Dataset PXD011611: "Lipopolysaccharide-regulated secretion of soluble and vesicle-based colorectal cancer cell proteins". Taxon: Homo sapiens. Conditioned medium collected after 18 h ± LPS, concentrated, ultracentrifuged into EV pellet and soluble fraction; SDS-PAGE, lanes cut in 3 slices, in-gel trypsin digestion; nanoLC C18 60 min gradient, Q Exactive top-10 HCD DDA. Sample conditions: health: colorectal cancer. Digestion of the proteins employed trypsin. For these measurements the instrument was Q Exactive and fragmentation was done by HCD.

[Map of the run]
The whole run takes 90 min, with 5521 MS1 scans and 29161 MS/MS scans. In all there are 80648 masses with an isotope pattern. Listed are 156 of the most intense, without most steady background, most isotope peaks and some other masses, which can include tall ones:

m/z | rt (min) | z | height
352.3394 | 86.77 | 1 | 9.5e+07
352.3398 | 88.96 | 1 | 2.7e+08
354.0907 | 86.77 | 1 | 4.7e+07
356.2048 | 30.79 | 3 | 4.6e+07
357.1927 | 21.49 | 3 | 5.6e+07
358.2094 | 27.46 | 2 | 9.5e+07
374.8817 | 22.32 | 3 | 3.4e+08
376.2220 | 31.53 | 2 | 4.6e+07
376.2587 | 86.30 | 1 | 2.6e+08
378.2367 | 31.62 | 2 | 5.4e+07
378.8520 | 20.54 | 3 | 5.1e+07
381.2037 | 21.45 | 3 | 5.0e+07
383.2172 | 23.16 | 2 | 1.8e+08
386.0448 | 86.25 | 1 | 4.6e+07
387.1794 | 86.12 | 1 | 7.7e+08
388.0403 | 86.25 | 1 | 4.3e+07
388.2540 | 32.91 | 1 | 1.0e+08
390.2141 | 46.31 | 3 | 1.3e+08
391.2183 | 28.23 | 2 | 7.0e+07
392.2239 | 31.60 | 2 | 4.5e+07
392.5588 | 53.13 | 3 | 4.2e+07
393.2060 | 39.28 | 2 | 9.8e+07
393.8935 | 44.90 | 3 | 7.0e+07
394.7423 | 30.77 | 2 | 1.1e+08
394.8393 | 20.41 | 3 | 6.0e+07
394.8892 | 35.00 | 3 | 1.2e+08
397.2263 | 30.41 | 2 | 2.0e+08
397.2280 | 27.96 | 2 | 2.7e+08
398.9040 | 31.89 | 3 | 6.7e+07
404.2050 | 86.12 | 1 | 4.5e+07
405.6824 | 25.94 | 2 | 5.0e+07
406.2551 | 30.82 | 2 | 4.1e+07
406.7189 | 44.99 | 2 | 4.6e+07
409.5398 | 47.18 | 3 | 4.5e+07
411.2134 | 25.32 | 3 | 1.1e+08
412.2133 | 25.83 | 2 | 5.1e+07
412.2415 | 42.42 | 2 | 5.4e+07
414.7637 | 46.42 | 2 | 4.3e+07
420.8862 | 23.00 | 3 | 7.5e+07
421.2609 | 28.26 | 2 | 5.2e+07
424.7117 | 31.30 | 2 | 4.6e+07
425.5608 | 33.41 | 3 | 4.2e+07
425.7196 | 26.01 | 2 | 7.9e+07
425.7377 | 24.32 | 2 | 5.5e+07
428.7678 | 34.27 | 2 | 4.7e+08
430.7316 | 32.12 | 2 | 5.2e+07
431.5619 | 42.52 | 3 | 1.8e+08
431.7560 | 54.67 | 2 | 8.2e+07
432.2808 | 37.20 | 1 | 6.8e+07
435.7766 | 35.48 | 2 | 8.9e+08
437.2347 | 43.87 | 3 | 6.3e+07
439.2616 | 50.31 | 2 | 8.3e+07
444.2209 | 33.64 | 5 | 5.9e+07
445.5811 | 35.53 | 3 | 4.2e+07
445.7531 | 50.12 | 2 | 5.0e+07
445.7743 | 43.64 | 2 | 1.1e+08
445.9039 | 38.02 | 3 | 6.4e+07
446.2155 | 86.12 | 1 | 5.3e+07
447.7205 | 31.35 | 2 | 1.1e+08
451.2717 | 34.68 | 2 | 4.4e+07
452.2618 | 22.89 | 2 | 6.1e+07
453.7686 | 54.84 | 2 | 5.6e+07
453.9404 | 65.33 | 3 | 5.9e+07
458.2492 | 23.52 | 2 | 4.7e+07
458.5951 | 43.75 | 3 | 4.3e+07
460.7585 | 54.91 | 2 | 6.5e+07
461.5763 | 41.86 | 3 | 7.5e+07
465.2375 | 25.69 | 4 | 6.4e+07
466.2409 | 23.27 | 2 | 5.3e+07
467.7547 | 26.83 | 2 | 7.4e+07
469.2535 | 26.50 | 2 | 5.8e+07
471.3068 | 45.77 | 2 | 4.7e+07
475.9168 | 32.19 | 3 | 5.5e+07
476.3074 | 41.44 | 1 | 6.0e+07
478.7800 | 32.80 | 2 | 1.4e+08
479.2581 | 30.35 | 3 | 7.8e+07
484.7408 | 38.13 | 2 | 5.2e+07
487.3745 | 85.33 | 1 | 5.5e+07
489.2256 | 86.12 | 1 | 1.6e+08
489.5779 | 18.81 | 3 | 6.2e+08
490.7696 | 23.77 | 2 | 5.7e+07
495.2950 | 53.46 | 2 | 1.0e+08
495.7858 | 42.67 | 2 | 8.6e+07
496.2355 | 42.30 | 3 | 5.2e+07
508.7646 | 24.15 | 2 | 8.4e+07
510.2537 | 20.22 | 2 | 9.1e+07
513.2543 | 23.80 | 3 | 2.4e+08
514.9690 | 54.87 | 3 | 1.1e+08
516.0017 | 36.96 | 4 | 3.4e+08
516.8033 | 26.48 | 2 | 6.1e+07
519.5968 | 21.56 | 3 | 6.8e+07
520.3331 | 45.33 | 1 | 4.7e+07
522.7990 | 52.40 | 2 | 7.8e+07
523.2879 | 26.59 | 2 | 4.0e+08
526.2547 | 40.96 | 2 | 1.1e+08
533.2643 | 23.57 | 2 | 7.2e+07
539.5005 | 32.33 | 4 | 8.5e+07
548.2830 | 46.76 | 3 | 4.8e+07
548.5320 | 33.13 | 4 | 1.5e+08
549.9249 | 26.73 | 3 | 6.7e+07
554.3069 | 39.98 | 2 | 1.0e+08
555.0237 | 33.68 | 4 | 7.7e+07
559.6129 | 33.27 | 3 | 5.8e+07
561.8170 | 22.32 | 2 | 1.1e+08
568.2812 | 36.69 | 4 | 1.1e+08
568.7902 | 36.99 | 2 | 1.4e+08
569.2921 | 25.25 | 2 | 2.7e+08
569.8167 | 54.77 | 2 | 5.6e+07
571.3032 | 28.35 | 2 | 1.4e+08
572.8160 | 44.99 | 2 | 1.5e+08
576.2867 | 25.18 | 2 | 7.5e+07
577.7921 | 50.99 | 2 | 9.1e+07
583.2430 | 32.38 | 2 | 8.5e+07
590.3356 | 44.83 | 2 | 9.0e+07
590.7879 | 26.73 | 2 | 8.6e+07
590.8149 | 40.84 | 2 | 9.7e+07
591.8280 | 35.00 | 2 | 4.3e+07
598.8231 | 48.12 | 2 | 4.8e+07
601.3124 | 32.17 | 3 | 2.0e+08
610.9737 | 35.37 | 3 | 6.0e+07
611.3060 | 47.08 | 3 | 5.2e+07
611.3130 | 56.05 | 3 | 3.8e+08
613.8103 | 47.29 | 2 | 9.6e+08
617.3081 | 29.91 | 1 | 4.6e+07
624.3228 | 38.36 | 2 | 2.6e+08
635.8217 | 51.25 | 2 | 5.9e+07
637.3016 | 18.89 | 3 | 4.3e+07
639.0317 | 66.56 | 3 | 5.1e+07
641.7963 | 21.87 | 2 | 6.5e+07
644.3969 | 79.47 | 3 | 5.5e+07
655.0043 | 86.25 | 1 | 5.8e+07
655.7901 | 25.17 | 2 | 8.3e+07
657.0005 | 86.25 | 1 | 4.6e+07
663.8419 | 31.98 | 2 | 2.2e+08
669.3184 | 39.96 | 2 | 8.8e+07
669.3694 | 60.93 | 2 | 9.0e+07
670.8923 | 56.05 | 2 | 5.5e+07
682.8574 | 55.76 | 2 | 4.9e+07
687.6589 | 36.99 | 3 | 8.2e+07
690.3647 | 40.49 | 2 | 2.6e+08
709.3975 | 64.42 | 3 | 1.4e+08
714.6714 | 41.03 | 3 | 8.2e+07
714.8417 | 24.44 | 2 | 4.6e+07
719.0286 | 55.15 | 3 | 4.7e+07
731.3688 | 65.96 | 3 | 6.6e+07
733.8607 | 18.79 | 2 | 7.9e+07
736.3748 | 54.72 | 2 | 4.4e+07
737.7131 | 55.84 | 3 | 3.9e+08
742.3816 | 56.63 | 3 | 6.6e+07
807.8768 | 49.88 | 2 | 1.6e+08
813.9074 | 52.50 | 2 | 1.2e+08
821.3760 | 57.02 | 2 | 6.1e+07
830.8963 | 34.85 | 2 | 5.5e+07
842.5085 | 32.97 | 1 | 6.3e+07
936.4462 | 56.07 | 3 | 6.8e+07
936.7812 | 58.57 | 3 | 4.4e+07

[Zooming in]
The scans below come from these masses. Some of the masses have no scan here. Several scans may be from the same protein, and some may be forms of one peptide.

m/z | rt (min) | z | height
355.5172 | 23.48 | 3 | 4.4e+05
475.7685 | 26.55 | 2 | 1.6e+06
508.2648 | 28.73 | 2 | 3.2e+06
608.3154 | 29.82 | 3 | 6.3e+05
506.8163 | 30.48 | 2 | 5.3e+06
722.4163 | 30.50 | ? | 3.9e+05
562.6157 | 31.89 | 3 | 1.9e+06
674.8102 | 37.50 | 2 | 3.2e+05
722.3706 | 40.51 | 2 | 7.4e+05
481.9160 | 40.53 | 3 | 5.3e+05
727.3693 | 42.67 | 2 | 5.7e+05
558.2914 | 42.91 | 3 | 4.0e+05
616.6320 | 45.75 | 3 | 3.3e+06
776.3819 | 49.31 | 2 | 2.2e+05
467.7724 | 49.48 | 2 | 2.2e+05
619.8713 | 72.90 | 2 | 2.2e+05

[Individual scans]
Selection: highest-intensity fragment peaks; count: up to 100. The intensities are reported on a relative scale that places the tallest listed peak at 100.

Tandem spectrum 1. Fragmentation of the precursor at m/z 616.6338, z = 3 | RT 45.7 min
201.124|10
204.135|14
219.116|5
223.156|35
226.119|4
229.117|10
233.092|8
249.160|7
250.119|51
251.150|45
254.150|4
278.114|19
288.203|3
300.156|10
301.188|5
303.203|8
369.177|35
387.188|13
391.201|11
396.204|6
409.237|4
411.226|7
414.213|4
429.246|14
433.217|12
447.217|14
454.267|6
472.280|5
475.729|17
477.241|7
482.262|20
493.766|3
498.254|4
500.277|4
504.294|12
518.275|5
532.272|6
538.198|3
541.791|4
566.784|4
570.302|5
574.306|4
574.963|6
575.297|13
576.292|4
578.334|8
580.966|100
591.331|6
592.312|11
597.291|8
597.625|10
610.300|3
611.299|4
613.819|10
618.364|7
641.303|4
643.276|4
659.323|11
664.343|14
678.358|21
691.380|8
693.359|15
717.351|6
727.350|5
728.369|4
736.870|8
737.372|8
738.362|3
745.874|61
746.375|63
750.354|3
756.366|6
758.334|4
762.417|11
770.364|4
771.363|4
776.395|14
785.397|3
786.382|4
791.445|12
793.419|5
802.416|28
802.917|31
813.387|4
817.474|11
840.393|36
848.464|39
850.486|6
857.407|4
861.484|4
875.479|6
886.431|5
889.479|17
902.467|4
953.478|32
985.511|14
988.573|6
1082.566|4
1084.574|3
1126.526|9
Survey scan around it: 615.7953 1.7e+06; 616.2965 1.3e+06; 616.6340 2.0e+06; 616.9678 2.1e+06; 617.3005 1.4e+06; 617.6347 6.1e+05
Candidate peptides: unidentified

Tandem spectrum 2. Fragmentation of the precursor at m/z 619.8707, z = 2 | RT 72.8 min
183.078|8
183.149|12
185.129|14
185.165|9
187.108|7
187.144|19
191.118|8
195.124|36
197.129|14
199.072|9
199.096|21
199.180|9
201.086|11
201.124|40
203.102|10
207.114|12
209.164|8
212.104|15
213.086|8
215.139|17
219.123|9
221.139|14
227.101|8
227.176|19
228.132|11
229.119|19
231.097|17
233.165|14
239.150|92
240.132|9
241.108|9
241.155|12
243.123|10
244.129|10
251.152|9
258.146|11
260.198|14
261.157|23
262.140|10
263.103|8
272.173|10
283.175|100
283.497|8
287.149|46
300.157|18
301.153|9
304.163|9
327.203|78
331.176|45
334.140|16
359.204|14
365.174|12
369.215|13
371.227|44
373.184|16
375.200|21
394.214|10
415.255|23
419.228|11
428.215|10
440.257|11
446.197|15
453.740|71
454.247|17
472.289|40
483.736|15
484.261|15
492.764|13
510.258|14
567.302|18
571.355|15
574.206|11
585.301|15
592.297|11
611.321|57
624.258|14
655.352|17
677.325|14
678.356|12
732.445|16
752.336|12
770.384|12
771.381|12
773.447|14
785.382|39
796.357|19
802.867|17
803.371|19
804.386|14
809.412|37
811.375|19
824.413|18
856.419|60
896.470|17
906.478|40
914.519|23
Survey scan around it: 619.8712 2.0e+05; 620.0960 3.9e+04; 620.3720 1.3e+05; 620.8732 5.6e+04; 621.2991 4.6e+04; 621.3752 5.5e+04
Candidate peptides: unidentified

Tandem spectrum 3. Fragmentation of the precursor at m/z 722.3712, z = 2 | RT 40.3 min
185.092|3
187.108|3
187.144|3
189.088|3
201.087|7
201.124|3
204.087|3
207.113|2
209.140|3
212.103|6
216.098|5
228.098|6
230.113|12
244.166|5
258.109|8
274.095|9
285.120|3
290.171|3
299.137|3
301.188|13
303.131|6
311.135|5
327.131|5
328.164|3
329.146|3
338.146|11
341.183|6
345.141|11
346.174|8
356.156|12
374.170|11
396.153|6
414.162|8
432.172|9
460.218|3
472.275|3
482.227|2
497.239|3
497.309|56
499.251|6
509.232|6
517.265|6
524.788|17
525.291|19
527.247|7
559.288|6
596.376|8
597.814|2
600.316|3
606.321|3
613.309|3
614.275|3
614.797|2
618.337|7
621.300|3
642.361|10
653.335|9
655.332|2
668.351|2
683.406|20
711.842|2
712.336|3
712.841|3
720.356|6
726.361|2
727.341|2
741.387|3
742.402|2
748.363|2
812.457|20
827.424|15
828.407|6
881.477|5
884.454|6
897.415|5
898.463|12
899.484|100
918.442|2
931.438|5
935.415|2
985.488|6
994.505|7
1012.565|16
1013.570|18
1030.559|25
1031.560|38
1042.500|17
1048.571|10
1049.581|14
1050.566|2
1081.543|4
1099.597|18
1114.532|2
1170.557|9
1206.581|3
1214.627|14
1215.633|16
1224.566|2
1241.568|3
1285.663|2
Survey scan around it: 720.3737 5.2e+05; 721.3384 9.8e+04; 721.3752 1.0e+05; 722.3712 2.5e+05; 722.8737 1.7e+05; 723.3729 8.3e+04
Candidate peptides:
1. SAADSISESVPVGPK (99%)
Source protein: Ubiquitin carboxyl-terminal hydrolase 5 (USP5, P45974)
Fragment matches: int. SV 187.108, int. SI 201.124, b3-H2O 212.103, b3 230.113, y2 244.166, int. AAD 258.109, y3 301.188, b4-H2O 327.131, b4 345.141, b5-H2O 414.162, b5 432.172, y5 497.309, b6-H2O 527.247, y6 596.376, b7-H2O 614.275, y7 683.406, y8 812.457, y9-H2O 881.477, y9 899.484, y10 1012.565, y10 isotope 1013.570, y11 1099.597, y12 1214.627, y12 isotope 1215.633, y13 1285.663

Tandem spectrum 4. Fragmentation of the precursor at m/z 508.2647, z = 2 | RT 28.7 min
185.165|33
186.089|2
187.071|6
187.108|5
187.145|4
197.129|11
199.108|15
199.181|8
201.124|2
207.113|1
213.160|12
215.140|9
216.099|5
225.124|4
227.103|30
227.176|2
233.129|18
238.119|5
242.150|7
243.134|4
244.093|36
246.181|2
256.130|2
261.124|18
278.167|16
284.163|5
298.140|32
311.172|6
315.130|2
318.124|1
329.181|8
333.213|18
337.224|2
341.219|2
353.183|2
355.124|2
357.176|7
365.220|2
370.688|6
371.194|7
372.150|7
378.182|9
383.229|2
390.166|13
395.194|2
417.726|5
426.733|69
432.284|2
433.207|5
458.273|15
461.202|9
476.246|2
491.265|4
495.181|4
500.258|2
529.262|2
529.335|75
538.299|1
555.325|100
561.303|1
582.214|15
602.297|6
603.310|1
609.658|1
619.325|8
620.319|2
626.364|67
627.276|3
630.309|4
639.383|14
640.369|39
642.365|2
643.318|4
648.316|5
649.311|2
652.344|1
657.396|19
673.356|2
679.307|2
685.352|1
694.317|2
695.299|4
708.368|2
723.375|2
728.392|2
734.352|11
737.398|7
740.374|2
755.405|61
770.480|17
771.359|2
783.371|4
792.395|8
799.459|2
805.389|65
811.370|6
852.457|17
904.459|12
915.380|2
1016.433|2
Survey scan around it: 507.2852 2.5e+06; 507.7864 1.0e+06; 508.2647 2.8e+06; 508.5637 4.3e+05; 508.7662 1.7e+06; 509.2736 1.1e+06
Candidate peptides:
1. YPEAPPSVR (99%)
Source protein: Ubiquitin-conjugating enzyme E2 variant 2 (UBE2V2, Q15819)
Fragment matches: a2 233.129, b2 261.124, y5^2 278.167, int. PSV 284.163, int. PEA 298.140, int. APPS 353.183, b3 390.166, int. PEAP 395.194, y8-H2O^2 417.726, y8^2 426.733, a4 433.207, y4 458.273, b4 461.202, y5-NH3 538.299, y5 555.325, y6 626.364, y7-H2O 737.398, y7 755.405, y8 852.457
Probably co-isolated: GGEIQPVSVK (2+, m/z 507.29): b3 244.093, y2 246.181, y3 333.213, b4 357.176, y4 432.284, y5 529.335, y6 657.396, y7 770.480

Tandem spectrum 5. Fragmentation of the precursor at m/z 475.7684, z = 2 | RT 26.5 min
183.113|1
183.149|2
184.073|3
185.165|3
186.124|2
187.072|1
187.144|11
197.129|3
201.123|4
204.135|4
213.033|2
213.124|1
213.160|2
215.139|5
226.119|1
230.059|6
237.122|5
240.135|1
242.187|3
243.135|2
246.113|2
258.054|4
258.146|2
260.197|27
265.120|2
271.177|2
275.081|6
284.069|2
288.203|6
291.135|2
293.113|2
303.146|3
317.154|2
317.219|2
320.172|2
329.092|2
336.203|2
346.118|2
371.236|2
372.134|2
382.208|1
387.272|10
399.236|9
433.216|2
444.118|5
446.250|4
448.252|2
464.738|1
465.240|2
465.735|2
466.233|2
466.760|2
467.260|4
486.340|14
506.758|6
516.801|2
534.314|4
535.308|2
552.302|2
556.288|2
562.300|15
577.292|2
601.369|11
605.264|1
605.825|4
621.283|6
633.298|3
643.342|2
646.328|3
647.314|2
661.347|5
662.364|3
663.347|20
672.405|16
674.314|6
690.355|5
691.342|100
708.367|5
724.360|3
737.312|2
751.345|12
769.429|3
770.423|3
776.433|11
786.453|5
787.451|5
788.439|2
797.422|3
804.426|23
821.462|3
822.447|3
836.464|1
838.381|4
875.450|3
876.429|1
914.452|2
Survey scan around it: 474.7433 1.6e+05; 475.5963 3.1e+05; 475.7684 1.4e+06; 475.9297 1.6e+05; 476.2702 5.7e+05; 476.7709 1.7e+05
Candidate peptides:
1. KGVNYEIK (98%)
Source protein: Roundabout homolog 1 (ROBO1, Q9Y6N7)
Fragment matches: b2 186.124, y2-H2O 242.187, y2 260.197, b4-NH3 382.208, b4 399.236, precursor-H2O^2 466.760, precursor-NH3^2 467.260, y4 552.302, b5 562.300, a6 663.347, b6-NH3 674.314, b6 691.342, a7 776.433, b7 804.426

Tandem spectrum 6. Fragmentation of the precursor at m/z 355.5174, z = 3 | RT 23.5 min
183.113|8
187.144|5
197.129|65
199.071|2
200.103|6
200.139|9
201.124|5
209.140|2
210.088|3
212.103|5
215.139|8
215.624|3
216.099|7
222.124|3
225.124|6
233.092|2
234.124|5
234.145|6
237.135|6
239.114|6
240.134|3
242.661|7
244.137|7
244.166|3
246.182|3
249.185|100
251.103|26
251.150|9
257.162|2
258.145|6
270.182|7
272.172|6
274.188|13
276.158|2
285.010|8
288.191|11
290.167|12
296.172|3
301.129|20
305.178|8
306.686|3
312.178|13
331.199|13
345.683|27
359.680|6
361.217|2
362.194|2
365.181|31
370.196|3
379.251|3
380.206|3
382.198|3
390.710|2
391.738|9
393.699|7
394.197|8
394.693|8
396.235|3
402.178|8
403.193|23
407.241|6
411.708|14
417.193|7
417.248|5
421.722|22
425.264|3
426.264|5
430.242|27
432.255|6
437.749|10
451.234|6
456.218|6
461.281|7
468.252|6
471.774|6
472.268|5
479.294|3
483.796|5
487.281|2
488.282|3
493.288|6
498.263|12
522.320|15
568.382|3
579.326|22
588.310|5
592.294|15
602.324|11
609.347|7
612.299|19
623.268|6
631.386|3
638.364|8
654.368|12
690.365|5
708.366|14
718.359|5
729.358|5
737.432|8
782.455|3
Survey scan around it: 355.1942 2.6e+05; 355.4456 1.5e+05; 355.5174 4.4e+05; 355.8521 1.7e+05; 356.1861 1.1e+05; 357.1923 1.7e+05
Candidate peptides:
1. ELNEFREK (99%)
Source protein: Prefoldin subunit 2 (PFDN2, Q9UHV9)
Fragment matches: a2 215.139, b2-H2O 225.124, y2-H2O 258.145, y2 276.158, y4^2 290.167, y5-H2O^2 345.683, y6-NH3^2 403.193, y6^2 411.708, y3 432.255, y7^2 468.252, y4 579.326, y5-H2O 690.365, y5 708.366

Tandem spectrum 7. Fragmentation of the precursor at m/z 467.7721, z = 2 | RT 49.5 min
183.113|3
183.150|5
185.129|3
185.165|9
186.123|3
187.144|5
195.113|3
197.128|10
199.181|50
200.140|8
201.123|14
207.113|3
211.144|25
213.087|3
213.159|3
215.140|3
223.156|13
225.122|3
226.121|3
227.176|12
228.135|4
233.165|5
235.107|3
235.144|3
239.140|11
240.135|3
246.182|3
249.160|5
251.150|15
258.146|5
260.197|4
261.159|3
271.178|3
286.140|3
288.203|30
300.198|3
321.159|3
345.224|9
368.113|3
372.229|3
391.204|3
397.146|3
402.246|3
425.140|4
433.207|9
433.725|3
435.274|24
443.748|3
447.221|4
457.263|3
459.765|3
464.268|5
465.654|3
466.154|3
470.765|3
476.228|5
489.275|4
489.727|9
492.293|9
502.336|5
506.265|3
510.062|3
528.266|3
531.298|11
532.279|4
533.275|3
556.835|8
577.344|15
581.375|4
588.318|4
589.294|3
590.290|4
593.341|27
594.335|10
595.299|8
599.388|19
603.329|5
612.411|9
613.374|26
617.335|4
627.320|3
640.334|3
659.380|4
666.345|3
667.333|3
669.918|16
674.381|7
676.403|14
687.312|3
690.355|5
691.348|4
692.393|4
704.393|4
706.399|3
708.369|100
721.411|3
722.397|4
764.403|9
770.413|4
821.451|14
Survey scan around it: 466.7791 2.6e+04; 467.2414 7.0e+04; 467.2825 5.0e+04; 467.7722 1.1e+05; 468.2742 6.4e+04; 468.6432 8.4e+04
Candidate peptides:
1. LIDTFGIR (99%)
Source protein: Frizzled-6 (FZD6, O60353)
Fragment matches: a2 199.181, b2 227.176, y2-NH3 271.178, y2 288.203, y3 345.224, y4 492.293, y5 593.341, y6-H2O 690.355, y6-NH3 691.348, y6 708.369, y7 821.451

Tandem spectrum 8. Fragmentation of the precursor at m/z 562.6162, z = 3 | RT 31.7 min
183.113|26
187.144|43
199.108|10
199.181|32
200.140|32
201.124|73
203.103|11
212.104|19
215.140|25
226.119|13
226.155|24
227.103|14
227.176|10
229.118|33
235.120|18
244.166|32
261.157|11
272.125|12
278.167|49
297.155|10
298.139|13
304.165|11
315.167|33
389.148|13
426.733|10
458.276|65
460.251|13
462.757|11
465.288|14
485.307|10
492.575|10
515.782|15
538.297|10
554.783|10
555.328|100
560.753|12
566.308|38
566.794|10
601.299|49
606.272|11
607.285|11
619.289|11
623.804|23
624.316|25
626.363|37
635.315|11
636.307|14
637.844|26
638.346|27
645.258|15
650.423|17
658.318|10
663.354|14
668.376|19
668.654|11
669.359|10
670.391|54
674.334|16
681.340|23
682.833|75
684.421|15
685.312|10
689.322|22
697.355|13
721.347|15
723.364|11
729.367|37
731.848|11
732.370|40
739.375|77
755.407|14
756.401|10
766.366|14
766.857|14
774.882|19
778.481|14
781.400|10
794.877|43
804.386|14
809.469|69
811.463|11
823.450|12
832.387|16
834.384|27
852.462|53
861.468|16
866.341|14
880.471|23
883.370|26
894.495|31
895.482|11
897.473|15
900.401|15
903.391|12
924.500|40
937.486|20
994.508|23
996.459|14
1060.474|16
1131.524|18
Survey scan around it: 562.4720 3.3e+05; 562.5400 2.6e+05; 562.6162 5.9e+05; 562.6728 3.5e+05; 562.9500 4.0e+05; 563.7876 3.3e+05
Compared with scan 4, this peptide measures about 670.31 Da heavier. The peaks in common include that scan's y4, y5, y5^2, y6, y7, y8 and y8^2. Shifted by that mass: scan 4's b3 to 1060.474 (b9 here), b4 to 1131.524 (b10 here).
Candidate peptides:
1. VEC[Carbamidomethyl]GPKYPEAPPSVR (99%)
Source protein: Ubiquitin-conjugating enzyme E2 variant 2 (UBE2V2, Q15819)
Fragment matches: a2 201.124, b2 229.118, y5^2 278.167, int. PEA 298.139, b3 389.148, y8^2 426.733, y4 458.276, y5-NH3 538.297, y5 555.328, b11-NH3^2 606.272, y6 626.363, y13^2 729.367, y7 755.407, b7 834.384, y8 852.462, b9 1060.474, b10 1131.524

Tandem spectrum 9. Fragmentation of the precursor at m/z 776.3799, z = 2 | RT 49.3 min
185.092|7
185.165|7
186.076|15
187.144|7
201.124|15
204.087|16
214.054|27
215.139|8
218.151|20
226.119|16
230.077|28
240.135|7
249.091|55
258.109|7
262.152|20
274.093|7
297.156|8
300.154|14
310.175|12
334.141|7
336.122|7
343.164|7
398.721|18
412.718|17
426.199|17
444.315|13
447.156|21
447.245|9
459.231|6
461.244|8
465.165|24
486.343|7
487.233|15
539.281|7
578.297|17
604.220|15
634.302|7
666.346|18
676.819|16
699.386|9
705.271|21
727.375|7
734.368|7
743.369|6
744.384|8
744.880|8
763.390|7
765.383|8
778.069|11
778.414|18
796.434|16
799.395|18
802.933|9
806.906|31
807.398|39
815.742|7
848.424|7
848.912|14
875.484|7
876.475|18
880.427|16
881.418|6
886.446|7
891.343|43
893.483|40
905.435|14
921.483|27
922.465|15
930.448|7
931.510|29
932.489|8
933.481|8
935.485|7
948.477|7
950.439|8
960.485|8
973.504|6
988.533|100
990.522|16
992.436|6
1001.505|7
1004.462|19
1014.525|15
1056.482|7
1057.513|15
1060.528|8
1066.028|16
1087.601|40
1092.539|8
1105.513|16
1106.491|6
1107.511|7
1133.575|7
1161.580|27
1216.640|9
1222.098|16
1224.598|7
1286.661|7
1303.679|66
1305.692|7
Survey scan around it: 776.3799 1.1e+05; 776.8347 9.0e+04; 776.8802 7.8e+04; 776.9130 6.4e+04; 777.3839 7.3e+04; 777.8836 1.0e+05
Candidate peptides:
1. TM[Oxidation]SEVGGSVEDLIAK (99%)
Source protein: Cathepsin D (CTSD, P07339)
Fragment matches: b2-CH4SO 185.092, y2-NH3 201.124, y2 218.151, b2 249.091, b3 336.122, int. EVGG 343.164, y4 444.315, b4-H2O 447.156, b4 465.165, precursor-CH4SO^2 744.384, precursor-CH4SO^2 isotope 744.880, y9 931.510, y10 988.533, y11 1087.601, y12 1216.640, y13 1303.679

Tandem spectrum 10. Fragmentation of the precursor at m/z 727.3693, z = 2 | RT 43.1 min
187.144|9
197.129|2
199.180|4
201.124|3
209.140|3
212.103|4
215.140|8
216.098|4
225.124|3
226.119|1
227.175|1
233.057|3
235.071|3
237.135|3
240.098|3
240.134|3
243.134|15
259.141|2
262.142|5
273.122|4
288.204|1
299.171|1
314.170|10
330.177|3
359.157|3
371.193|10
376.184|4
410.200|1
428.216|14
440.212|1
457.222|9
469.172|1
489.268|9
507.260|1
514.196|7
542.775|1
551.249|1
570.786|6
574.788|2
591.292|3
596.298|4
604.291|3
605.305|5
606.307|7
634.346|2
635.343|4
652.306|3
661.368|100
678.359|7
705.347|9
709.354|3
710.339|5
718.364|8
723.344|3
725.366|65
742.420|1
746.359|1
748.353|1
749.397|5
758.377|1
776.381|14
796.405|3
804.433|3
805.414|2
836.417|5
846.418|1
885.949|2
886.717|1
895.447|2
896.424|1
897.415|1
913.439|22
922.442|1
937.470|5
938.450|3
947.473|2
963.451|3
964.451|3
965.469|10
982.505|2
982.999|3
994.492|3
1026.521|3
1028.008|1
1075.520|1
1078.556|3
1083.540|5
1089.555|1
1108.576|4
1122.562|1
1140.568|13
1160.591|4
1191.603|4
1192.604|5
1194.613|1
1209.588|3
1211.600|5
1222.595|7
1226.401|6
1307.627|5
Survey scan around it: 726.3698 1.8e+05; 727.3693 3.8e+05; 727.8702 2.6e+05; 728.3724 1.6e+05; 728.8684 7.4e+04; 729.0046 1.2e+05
Candidate peptides:
1. ALNNHRQMLNDK (90%)
Source protein: Breast cancer type 2 susceptibility protein (BRCA2, P51587)
Fragment matches: y2 262.142, b3 299.171, y3-NH3 359.157, y3 376.184, y4 489.268, precursor-H2O^2 718.364, y6 748.353, b8-H2O 947.473, b8 965.469, b9 1078.556, b10 1192.604, b11 1307.627

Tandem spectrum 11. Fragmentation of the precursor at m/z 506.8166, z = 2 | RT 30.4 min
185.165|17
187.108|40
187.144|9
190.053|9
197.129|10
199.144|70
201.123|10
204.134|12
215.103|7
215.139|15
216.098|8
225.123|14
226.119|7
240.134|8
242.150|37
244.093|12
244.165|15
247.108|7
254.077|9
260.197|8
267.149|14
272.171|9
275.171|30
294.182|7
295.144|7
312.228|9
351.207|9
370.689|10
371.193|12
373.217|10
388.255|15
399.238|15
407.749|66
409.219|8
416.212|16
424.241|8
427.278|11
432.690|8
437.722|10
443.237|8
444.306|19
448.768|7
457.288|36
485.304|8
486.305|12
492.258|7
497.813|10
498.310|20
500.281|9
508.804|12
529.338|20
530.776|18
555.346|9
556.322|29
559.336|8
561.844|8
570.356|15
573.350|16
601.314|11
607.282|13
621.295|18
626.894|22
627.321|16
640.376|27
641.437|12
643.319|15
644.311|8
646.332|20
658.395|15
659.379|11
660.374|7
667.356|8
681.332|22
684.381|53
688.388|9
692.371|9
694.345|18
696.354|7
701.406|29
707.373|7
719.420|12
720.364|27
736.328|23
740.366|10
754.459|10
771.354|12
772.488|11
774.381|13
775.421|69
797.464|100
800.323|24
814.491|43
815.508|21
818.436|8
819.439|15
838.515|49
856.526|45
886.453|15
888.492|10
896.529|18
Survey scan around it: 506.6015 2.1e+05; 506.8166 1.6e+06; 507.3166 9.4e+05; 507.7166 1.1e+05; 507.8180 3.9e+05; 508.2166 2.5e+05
Candidate peptides:
1. VVLQELRR (99%)
Source protein: Ubiquitin-conjugating enzyme E2 variant 1 (UBE2V1, Q13404) (or a close relative)
Fragment matches: b2 199.144, b3 312.228, y5^2 351.207, int. LQE 371.193, y6-NH3^2 399.238, y6^2 407.749, y3-NH3 427.278, y3 444.306, y7-NH3^2 448.768, y7^2 457.288, precursor-H2O^2 497.813, precursor-NH3^2 498.310, y4-NH3 556.322, y4 573.350, y5-NH3 684.381, y5 701.406, y6-NH3 797.464, y6 814.491, b7 838.515, y7-NH3 896.529

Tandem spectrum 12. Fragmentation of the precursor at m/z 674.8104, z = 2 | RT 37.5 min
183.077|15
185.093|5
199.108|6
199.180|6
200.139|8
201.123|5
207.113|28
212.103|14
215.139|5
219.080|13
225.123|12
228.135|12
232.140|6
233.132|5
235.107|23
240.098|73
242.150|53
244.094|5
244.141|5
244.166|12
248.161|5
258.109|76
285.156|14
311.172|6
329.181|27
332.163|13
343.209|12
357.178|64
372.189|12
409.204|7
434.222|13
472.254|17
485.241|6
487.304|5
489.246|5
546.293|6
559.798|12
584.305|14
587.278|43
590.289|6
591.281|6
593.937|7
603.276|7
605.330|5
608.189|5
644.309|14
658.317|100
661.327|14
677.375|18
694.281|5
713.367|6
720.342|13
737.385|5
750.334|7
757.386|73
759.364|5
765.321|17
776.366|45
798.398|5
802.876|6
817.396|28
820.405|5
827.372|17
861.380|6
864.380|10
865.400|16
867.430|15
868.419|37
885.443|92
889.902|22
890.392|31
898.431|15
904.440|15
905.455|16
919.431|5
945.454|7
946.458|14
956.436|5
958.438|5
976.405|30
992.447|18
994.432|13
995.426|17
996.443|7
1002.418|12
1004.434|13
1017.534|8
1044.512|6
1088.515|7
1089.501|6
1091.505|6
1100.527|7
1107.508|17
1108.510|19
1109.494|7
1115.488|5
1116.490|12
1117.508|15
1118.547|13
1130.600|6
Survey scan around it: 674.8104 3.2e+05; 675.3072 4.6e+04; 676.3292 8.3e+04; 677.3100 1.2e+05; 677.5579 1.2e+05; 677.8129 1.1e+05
Candidate peptides: not identified

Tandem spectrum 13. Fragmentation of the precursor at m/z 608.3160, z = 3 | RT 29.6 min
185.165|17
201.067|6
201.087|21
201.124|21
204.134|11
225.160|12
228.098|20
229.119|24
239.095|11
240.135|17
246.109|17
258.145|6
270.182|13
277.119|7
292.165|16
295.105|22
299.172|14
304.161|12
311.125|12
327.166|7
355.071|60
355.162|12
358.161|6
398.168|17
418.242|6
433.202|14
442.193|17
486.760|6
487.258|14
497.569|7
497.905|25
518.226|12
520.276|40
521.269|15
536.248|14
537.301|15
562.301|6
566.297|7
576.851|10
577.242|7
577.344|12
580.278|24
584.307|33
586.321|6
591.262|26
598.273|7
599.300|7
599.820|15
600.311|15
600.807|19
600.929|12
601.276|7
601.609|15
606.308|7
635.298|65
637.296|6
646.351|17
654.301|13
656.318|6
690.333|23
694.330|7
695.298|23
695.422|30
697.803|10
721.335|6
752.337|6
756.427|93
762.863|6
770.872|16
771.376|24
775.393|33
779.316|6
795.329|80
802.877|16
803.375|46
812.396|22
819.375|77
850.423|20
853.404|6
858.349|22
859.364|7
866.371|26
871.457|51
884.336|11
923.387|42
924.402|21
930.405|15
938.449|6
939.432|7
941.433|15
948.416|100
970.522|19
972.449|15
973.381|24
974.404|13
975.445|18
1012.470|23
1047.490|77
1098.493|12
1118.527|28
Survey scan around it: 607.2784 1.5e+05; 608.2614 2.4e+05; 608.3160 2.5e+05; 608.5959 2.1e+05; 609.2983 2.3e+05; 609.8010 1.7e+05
Candidate peptides: no peptide assigned

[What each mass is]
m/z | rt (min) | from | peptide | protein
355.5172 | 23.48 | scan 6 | ELNEFREK | PFDN2
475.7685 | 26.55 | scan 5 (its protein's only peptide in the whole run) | KGVNYEIK | ROBO1 (rests on one peptide)
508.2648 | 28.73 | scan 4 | YPEAPPSVR | UBE2V2
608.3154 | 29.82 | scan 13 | not assigned | -
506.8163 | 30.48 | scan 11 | VVLQELRR | UBE2V1 (or a close relative)
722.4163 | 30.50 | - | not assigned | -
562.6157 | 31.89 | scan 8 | VEC[Carbamidomethyl]GPKYPEAPPSVR | UBE2V2
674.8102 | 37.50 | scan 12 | not assigned | -
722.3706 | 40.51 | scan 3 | SAADSISESVPVGPK | USP5
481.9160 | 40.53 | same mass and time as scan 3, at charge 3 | SAADSISESVPVGPK | USP5
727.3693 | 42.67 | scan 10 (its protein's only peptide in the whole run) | ALNNHRQMLNDK | BRCA2 (rests on one peptide)
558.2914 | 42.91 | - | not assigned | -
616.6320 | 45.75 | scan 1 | not assigned | -
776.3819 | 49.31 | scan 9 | TM[Oxidation]SEVGGSVEDLIAK | CTSD
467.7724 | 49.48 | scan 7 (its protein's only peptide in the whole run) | LIDTFGIR | FZD6 (rests on one peptide)
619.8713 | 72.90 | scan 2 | not assigned | -

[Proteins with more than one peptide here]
- Scans 4 and 8: 2 peptides of Ubiquitin-conjugating enzyme E2 variant 2 (UBE2V2, Q15819). These scans cover residues 67-81 of its 145 residues.